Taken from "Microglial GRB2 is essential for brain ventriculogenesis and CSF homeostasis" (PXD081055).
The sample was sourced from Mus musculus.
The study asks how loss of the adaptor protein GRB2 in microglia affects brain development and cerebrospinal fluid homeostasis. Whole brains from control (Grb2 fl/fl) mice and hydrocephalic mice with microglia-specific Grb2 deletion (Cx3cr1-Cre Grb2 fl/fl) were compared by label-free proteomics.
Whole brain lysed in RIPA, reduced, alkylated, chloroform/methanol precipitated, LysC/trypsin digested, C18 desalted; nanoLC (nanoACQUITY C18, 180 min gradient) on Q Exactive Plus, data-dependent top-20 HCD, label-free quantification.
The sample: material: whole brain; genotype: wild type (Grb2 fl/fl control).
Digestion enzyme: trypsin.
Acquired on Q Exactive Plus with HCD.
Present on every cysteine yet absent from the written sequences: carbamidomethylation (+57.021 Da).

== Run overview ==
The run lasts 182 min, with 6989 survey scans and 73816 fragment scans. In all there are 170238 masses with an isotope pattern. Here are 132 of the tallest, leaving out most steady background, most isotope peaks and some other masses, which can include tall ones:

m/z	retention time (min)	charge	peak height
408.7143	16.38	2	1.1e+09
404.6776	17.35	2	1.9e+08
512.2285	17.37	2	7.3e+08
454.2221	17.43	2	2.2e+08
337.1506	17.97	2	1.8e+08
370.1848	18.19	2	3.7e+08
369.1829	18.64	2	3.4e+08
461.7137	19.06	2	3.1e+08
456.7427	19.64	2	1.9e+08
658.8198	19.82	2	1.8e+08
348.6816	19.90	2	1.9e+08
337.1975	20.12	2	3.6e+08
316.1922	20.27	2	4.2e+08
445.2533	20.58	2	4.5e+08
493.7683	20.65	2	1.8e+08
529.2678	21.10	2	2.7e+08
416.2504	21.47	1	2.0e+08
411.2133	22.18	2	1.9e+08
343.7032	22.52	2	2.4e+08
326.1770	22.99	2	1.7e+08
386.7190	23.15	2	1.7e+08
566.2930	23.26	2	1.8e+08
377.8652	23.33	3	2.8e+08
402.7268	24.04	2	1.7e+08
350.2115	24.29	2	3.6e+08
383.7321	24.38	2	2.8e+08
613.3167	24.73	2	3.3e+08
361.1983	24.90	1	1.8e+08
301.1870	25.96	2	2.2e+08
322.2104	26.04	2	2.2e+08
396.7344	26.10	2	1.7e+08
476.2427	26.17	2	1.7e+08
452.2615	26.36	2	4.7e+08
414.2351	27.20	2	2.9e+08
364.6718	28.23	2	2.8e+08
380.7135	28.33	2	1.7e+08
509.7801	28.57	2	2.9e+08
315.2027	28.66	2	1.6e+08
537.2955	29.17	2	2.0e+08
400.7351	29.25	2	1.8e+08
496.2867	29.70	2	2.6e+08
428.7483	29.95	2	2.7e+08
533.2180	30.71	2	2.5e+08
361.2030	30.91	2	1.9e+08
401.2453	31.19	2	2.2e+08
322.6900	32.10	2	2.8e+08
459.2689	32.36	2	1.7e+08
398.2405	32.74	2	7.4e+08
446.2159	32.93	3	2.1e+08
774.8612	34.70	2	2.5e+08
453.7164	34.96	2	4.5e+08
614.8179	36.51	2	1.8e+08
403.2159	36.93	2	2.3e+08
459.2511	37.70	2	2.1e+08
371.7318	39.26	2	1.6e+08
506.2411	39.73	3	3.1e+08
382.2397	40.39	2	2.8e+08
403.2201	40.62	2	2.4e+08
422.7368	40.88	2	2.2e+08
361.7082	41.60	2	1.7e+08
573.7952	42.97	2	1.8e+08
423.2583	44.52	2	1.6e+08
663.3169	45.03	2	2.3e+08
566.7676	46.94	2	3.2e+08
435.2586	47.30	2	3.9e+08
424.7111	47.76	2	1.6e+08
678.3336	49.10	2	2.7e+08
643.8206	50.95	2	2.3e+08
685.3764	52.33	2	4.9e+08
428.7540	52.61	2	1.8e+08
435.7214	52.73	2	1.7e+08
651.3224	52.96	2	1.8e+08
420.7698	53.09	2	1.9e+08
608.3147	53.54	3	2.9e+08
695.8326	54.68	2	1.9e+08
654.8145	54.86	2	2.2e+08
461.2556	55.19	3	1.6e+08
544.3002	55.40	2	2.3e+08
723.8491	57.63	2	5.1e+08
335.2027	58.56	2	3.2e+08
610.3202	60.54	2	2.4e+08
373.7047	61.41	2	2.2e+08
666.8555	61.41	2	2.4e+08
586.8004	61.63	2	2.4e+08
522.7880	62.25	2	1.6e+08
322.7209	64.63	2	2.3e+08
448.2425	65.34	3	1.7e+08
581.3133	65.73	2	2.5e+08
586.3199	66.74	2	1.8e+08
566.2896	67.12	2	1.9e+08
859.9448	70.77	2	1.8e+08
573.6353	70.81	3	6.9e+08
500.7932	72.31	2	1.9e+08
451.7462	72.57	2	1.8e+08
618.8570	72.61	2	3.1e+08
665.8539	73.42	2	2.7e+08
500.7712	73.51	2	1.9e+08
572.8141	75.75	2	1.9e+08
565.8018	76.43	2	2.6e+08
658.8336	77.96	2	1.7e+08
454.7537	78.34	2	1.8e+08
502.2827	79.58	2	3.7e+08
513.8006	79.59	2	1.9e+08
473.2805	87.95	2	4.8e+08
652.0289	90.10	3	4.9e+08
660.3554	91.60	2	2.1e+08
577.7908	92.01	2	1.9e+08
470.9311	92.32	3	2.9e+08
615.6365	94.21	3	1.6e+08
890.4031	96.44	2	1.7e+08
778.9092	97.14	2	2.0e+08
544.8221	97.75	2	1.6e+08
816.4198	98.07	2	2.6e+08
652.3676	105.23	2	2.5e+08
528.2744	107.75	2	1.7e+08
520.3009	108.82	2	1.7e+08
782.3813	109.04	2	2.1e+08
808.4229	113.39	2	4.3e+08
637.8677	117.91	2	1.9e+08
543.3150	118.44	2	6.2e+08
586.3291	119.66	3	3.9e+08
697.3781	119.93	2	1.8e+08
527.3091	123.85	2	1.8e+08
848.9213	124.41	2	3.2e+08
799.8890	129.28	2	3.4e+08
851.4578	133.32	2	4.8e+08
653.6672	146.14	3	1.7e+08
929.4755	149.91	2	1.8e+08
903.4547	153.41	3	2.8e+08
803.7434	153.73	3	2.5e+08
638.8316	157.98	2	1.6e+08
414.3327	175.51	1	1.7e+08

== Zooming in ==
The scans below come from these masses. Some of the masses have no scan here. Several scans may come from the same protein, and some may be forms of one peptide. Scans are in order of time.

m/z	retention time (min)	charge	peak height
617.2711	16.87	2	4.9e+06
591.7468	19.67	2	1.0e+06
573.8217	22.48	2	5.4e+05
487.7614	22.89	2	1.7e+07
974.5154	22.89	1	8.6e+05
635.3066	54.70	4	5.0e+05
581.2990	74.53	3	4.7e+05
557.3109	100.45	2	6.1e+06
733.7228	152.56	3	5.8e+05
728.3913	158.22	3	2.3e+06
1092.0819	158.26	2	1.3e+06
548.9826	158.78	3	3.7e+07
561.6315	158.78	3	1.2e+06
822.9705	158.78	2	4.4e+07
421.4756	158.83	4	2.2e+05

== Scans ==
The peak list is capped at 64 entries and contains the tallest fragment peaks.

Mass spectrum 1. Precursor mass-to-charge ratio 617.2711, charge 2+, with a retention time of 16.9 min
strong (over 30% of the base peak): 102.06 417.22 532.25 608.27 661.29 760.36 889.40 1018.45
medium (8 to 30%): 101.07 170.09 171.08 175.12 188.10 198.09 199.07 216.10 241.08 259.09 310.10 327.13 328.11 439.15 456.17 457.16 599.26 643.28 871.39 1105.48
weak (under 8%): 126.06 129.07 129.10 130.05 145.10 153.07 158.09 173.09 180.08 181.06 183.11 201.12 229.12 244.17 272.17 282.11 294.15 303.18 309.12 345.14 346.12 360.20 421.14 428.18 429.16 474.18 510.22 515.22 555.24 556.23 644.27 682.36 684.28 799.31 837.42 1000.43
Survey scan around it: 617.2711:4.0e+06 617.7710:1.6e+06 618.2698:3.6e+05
Peaks accounted for: y1 at 175.12 | y3 at 303.18 | y4 at 360.20 | y5 at 417.22 | y6 at 532.25 | y7 at 661.29 | y8 at 760.36 | y9 at 889.40 | y10 at 1018.45 | y11 at 1105.48 | b2 at 216.10 | b3 at 345.14 | b4 at 474.18 | y1-NH3 at 158.09 | y6-NH3 at 515.22 | y7-H2O at 643.28 | y9-H2O at 871.39 | y10-H2O at 1000.43 | b2-H2O at 198.09 | b2-NH3 at 199.07 | b3-H2O at 327.13 | b3-NH3 at 328.11 | b4-H2O at 456.17 | b4-NH3 at 457.16 | b5-H2O at 555.24 | b5-NH3 at 556.23 | b6-H2O at 684.28 | b7-H2O at 799.31 | a1 at 101.07 | a2 at 188.10 | prec-H2O²⁺ at 608.27 | int(GA) at 129.07 | int(EV-CO) at 201.12 | int(EV) at 229.12 | int(EE-H2O) at 241.08 | int(EE) at 259.09 | int(SEE) at 346.12 | E immonium at 102.06
Candidate: QSEEVEDGGGAR, 0.99
From: Long-chain-fatty-acid--CoA ligase 6 (Acsl6, Q91WC3)

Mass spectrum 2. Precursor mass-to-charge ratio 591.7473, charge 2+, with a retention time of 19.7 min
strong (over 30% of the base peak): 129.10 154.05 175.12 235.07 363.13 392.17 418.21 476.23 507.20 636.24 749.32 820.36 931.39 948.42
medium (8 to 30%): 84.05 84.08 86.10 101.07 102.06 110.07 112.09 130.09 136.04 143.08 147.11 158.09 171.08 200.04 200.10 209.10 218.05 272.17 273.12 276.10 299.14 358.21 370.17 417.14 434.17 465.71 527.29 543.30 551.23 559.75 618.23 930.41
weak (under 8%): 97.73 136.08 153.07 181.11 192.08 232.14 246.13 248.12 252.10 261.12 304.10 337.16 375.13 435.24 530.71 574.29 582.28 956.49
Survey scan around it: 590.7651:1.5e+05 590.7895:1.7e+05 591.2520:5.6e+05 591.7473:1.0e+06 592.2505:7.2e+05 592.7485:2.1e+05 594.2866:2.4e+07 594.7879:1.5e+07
Peaks accounted for: y1 at 175.12 | y2 at 232.14 | y3 at 392.17 | y4 at 507.20 | y5 at 636.24 | y6 at 749.32 | y7 at 820.36 | y8 at 948.42 | b2 at 235.07 | b3 at 363.13 | b4 at 434.17 | y1-NH3 at 158.09 | y5-H2O at 618.23 | y8-H2O at 930.41 | y8-NH3 at 931.39 | y8-H2O²⁺ at 465.71 | b2-CH4SO at 171.08 | b3-CH4SO at 299.14 | b4-CH4SO at 370.17 | b4-NH3 at 417.14 | prec-CH4SO²⁺ at 559.75 | int(QA) at 200.10 | int(M[+15.9949]Q) at 276.10 | E-H2O immonium at 84.05 | L/I immonium at 86.10 | Q immonium at 101.07 | E immonium at 102.06 | R-NH3 immonium at 112.09
Candidate: SM[+15.9949]QAIEDCGR, 0.99
From: Long-chain-fatty-acid--CoA ligase 6 (Acsl6, Q91WC3)

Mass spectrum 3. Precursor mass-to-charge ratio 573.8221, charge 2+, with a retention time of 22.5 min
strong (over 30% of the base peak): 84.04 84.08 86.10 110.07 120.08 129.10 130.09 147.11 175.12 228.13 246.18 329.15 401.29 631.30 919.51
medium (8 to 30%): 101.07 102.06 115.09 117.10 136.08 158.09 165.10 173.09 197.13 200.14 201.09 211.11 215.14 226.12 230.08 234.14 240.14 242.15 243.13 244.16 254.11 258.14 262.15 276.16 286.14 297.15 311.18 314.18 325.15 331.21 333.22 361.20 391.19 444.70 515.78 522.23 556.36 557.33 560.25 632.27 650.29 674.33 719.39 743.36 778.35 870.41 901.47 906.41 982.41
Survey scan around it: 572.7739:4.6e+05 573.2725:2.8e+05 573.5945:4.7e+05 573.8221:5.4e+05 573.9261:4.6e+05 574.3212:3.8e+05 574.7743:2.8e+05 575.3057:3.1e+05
Peaks accounted for: y1 at 147.11 | y2 at 246.18 | y6 at 719.39 | y8 at 919.51 | b2 at 228.13 | b8 at 901.47 | y1-H2O at 129.10 | y1-NH3 at 130.09 | b2-NH3 at 211.11 | b3-H2O at 297.15 | a2 at 200.14 | E-H2O immonium at 84.04 | K-NH3 immonium at 84.08 | L/I immonium at 86.10 | Q immonium at 101.07 | E immonium at 102.06
Candidate: VQSLTKEDVK, 0.90
From: Excitatory amino acid transporter 1 (Slc1a3, P56564)

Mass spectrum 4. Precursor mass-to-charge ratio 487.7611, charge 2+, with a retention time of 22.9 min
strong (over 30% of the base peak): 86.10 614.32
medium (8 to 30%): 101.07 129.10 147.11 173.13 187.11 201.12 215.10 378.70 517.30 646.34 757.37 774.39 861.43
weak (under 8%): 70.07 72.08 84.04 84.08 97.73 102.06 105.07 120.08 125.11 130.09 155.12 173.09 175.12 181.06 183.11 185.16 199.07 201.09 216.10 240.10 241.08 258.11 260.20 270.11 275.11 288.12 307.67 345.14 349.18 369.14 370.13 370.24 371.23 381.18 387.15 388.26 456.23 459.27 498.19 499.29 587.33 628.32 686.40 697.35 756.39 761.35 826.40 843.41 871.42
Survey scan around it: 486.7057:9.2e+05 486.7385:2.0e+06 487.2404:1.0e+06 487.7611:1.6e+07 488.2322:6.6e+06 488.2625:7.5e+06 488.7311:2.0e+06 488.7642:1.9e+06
Peaks accounted for: y1 at 147.11 | y2 at 260.20 | y4 at 517.30 | y5 at 646.34 | y6 at 774.39 | y7 at 861.43 | b2 at 201.12 | y1-H2O at 129.10 | y1-NH3 at 130.09 | y3-H2O at 370.24 | y3-NH3 at 371.23 | y4-H2O at 499.29 | y5-H2O at 628.32 | y6-H2O at 756.39 | y6-NH3 at 757.37 | y6-H2O²⁺ at 378.70 | y7-H2O at 843.41 | b2-H2O at 183.11 | a2 at 173.13 | int(SQ) at 216.10 | int(QE-H2O) at 240.10 | int(QE) at 258.11 | int(SQE) at 345.14 | int(QEE-H2O) at 369.14 | int(QEE) at 387.15 | E-H2O immonium at 84.04 | K-NH3 immonium at 84.08 | L/I immonium at 86.10 | Q immonium at 101.07 | E immonium at 102.06
Candidate: LSQEEQLK, 0.99
From: PH and SEC7 domain-containing protein 3 (Psd3, Q2PFD7)

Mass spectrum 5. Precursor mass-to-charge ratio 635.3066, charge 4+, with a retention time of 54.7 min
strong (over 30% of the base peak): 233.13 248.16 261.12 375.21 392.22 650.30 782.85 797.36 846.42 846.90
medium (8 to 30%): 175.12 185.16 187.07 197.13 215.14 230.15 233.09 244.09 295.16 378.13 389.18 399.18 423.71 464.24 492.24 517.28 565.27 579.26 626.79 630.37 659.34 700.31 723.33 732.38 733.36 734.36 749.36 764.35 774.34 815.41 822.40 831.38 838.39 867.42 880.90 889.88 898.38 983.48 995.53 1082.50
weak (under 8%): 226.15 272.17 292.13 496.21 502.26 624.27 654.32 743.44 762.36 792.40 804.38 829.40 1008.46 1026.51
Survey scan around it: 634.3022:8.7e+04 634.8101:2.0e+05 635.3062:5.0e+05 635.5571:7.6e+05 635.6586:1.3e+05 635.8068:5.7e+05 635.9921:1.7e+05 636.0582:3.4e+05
Peaks accounted for: y2 at 248.16 | y4 at 464.24 | y5 at 579.26 | y6 at 650.30 | y7 at 749.36 | y8 at 846.42 | y8²⁺ at 423.71 | y16²⁺ at 898.38 | b2 at 226.15 | b4 at 517.28 | b6 at 743.44 | b13²⁺ at 782.85 | b14²⁺ at 846.90 | b20³⁺ at 764.35 | y2-H2O at 230.15 | y8-NH3 at 829.40 | b13-NH3²⁺ at 774.34 | b14-NH3²⁺ at 838.39 | int(PYQ) at 389.18 | int(PYQL) at 502.26
Candidate: KPYQLIAQDNEPEKPVADSETK + a calcium ion in place of two protons (+37.947 Da) (site open), 0.90
From: Excitatory amino acid transporter 1 (Slc1a3, P56564)

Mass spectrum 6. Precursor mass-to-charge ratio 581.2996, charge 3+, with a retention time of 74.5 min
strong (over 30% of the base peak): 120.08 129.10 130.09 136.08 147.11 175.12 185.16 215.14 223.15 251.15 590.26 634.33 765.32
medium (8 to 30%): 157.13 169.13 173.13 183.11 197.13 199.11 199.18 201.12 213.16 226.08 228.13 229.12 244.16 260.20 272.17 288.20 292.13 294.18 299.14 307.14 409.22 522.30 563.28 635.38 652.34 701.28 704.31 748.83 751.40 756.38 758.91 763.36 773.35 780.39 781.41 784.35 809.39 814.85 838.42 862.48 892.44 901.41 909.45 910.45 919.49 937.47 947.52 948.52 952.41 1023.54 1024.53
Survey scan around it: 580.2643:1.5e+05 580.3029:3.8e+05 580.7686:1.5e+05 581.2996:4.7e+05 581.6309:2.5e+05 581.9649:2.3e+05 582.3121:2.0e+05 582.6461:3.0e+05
Peaks accounted for: y1 at 147.11 | y5 at 652.34 | y6 at 751.40 | y7 at 838.42 | b2 at 213.16 | b7 at 756.38 | y1-H2O at 129.10 | y1-NH3 at 130.09 | y5-H2O at 634.33 | a2 at 185.16 | F immonium at 120.08 | Y immonium at 136.08
Candidate: VLDKDANFSVYQVDK via the M+1 peak, 0.90
From: PH and SEC7 domain-containing protein 3 (Psd3, Q2PFD7)

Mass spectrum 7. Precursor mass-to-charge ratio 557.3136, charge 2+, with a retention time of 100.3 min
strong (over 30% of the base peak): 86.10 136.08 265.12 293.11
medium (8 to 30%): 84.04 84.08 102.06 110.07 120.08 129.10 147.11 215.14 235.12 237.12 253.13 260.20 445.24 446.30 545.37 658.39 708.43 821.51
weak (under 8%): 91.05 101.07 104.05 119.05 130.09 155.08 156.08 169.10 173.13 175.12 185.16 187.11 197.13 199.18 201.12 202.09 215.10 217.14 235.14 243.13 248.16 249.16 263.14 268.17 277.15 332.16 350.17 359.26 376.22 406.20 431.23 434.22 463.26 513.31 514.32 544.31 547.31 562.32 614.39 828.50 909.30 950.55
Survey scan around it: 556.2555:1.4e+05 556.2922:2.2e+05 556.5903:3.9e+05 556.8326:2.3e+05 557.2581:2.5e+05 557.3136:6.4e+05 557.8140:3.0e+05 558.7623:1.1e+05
Peaks accounted for: y1 at 147.11 | y2 at 260.20 | y3 at 359.26 | y4 at 446.30 | y5 at 545.37 | y6 at 708.43 | y7 at 821.51 | y8 at 950.55 | b2 at 293.11 | b3 at 406.20 | y1-H2O at 129.10 | y1-NH3 at 130.09 | y4-NH3²⁺ at 215.14 | a2 at 265.12 | int(VS-H2O) at 169.10 | int(VS) at 187.11 | int(YV-CO) at 235.14 | int(EI) at 243.13 | int(IY-CO) at 249.16 | int(YV) at 263.14 | int(IY) at 277.15 | int(YVS-H2O) at 332.16 | int(YVS) at 350.17 | int(IYV) at 376.22 | E-H2O immonium at 84.04 | K-NH3 immonium at 84.08 | L/I immonium at 86.10 | E immonium at 102.06 | Y immonium at 136.08
Candidate: YEIYVSVLK, 0.99
From: PH and SEC7 domain-containing protein 3 (Psd3, Q2PFD7)

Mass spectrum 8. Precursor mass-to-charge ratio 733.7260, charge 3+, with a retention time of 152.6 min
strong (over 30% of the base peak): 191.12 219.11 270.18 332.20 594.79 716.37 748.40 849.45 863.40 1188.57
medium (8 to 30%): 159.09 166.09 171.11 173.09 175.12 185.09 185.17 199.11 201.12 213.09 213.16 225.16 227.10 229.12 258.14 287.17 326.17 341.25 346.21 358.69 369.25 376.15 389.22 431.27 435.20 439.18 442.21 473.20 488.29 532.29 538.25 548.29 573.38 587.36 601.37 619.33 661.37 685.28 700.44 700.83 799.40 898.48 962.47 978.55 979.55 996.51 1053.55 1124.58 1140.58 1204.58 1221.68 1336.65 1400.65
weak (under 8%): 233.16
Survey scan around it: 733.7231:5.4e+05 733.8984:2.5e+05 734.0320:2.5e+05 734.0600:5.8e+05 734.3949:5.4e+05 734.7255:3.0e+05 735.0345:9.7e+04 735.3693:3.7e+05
Peaks accounted for: y3 at 346.21 | y4 at 532.29 | y5 at 619.33 | y6 at 716.37 | y6²⁺ at 358.69 | y7 at 863.40 | y8 at 962.47 | y10 at 1188.57 | y10²⁺ at 594.79 | y12 at 1400.65 | y12²⁺ at 700.83 | b2 at 219.11 | b3 at 332.20 | b4 at 431.27 | b5 at 488.29 | b6 at 601.37 | b7 at 700.44 | y2-NH3 at 258.14 | y8-CH4SO at 898.48 | y10-CH4SO at 1124.58 | y12-CH4SO at 1336.65 | a2 at 191.12 | a6 at 573.38 | int(GI) at 171.11 | int(PS) at 185.09 | int(LV-CO) at 185.17 | int(PE-CO) at 199.11 | int(EV-CO) at 201.12 | int(PD) at 213.09 | int(LV) at 213.16 | int(PE) at 227.10 | int(EV) at 229.12 | int(LVG) at 270.18 | int(PEV) at 326.17 | int(VGIV) at 369.25 | int(EVM[+15.9949]) at 376.15 | int(PDPE) at 439.18 | int(PSWA) at 442.21 | int(PDPEV) at 538.25 | int(PDPEVM[+15.9949]) at 685.28 | W immonium at 159.09
Candidate: AFLVGIVVPDPEVM[+15.9949]PSWAQK, 0.99
From: Long-chain-fatty-acid--CoA ligase 6 (Acsl6, Q91WC3)

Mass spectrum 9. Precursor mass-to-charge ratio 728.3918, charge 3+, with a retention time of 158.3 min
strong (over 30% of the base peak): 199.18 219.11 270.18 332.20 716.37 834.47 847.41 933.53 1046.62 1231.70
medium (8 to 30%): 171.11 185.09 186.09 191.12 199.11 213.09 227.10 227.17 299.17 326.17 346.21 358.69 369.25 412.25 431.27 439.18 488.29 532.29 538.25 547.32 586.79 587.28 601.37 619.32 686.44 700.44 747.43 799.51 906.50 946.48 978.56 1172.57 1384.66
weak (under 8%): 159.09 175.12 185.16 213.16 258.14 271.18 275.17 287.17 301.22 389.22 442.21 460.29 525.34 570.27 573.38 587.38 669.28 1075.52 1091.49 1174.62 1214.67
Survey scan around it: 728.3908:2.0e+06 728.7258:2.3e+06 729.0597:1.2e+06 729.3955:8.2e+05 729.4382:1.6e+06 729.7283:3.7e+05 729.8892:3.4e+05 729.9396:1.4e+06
Relative to scan 8, this peptide measures about 16.00 Da lighter. The peaks in common include scan 8's b5, b6, b7, y3, y4, y5, y6 and y6²⁺. Shifted by that mass, divided by the ion's charge: scan 8's y7 to 847.41, y8 to 946.48, y10 to 1172.57, y10²⁺ to 586.79, y12 to 1384.66.
Peaks accounted for: y2 at 275.17 | y3 at 346.21 | y4 at 532.29 | y5 at 619.32 | y6 at 716.37 | y6²⁺ at 358.69 | y7 at 847.41 | y8 at 946.48 | y9 at 1075.52 | y10 at 1172.57 | y10²⁺ at 586.79 | y12 at 1384.66 | b2 at 219.11 | b3 at 332.20 | b4 at 431.27 | b5 at 488.29 | b6 at 601.37 | b7 at 700.44 | b8 at 799.51 | y2-NH3 at 258.14 | a2 at 191.12 | a5 at 460.29 | a6 at 573.38 | int(LVG) at 270.18 | int(PEV) at 326.17 | int(VGIV) at 369.25 | int(PDPE) at 439.18 | int(PSWA) at 442.21 | int(PDPEV) at 538.25 | int(PSWAQ) at 570.27 | W immonium at 159.09
Candidate: AFLVGIVVPDPEVMPSWAQK, 0.99
From: Long-chain-fatty-acid--CoA ligase 6 (Acsl6, Q91WC3)

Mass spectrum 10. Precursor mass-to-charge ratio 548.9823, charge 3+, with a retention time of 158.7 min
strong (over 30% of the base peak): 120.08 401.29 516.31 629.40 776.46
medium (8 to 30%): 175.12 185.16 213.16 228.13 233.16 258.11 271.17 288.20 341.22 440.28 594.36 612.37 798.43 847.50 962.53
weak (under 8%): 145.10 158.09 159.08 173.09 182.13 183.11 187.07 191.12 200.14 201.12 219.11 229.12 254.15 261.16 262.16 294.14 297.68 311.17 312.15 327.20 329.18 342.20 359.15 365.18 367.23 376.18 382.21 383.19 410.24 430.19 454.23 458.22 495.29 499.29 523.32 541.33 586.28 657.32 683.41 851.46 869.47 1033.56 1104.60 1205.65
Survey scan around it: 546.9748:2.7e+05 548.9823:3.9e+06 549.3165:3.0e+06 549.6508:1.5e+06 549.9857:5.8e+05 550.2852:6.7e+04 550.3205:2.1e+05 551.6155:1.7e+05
Peaks accounted for: y1 at 175.12 | y2 at 288.20 | y3 at 401.29 | y4 at 516.31 | y5 at 629.40 | y6 at 776.46 | y7 at 847.50 | y8 at 962.53 | y9 at 1033.56 | y10 at 1104.60 | y11 at 1205.65 | b2 at 213.16 | b3 at 341.22 | b4 at 440.28 | b5 at 541.33 | b6 at 612.37 | b7 at 683.41 | b8 at 798.43 | b9 at 869.47 | y1-NH3 at 158.09 | y2-NH3 at 271.17 | y4-NH3 at 499.29 | b5-H2O at 523.32 | b6-H2O at 594.36 | b9-H2O at 851.46 | a2 at 185.16 | int(TA-CO) at 145.10 | int(AD-CO) at 159.08 | int(TA) at 173.09 | int(VT-H2O) at 183.11 | int(AD) at 187.07 | int(AF-CO) at 191.12 | int(VQ-CO) at 200.14 | int(VT) at 201.12 | int(AF) at 219.11 | int(VQ) at 228.13 | int(LD) at 229.12 | int(FL-CO) at 233.16 | int(AAD) at 258.11 | int(FL) at 261.16 | int(QVT-H2O) at 311.17 | int(VQV) at 327.20 | int(QVT) at 329.18 | int(TAAD) at 359.15 | F immonium at 120.08
Candidate: IVQVTAADAFLDLIR, 0.99
From: Excitatory amino acid transporter 1 (Slc1a3, P56564)

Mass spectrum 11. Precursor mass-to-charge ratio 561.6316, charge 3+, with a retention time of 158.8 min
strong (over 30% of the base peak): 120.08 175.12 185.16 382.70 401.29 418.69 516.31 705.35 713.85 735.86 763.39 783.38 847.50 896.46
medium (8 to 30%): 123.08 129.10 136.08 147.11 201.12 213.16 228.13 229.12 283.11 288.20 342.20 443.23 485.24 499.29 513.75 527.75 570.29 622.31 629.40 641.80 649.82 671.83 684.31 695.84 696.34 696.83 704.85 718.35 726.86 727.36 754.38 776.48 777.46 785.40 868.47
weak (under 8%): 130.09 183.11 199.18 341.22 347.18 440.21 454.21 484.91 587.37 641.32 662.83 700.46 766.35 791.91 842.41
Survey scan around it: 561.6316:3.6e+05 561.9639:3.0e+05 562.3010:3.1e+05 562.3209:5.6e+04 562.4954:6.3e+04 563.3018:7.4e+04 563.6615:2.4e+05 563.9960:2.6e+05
Against scan 10, this peptide measures about 37.95 Da heavier. Recurring here: that scan's b2, b3, y1, y2, y3, y4, y5 and y7.
Peaks accounted for: y1 at 175.12 | y2 at 288.20 | y3 at 401.29 | y4 at 516.31 | y5 at 629.40 | y7 at 847.50 | y11²⁺ at 622.31 | y12²⁺ at 671.83 | y13²⁺ at 735.86 | y14²⁺ at 785.40 | b2 at 213.16 | b3 at 341.22 | y4-NH3 at 499.29 | y9-NH3²⁺ at 527.75 | y12-H2O²⁺ at 662.83 | y13-H2O²⁺ at 726.86 | y13-NH3²⁺ at 727.36 | a2 at 185.16 | int(VT-H2O) at 183.11 | int(VT) at 201.12 | int(VQ) at 228.13 | int(LD) at 229.12 | int(LDL) at 342.20 | F immonium at 120.08
Candidate: IVQVTAADAFLDLIR with a calcium ion in place of two protons (+37.947 Da) (unlocalised), 0.90
From: Excitatory amino acid transporter 1 (Slc1a3, P56564)

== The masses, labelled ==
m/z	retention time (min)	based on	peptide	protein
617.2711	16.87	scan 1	QSEEVEDGGGAR	Acsl6
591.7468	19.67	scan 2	SM[+15.9949]QAIEDCGR	Acsl6
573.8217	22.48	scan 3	VQSLTKEDVK	Slc1a3
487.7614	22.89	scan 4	LSQEEQLK	Psd3
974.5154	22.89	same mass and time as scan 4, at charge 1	LSQEEQLK	Psd3
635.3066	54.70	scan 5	KPYQLIAQDNEPEKPVADSETK with a calcium ion in place of two protons (+37.947 Da) (unlocalised)	Slc1a3
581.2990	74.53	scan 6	VLDKDANFSVYQVDK via the M+1 peak	Psd3
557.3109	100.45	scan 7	YEIYVSVLK	Psd3
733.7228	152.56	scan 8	AFLVGIVVPDPEVM[+15.9949]PSWAQK	Acsl6
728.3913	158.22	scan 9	AFLVGIVVPDPEVMPSWAQK	Acsl6
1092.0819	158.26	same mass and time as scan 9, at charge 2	AFLVGIVVPDPEVMPSWAQK	Acsl6
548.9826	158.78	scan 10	IVQVTAADAFLDLIR	Slc1a3
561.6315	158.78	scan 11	IVQVTAADAFLDLIR with a calcium ion in place of two protons (+37.947 Da); the site is not settled	Slc1a3
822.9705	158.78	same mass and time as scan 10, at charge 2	IVQVTAADAFLDLIR	Slc1a3
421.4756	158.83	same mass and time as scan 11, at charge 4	IVQVTAADAFLDLIR plus a calcium ion in place of two protons (+37.947 Da), site not determined	Slc1a3

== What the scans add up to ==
- Scans 1, 2, 8 and 9: 3 peptides of Long-chain-fatty-acid--CoA ligase 6 (Acsl6, Q91WC3). These scans cover residues 60-71, 247-256 and 595-614 of its 697 residues.
- Scans 3, 5, 10 and 11: 3 peptides of Excitatory amino acid transporter 1 (Slc1a3, P56564). These scans cover residues 33-42, 161-175 and 521-542 of its 543 residues.
- Scans 4, 6 and 7: 3 peptides of PH and SEC7 domain-containing protein 3 (Psd3, Q2PFD7). These scans cover residues 151-165, 916-923 and 970-978 of its 1037 residues.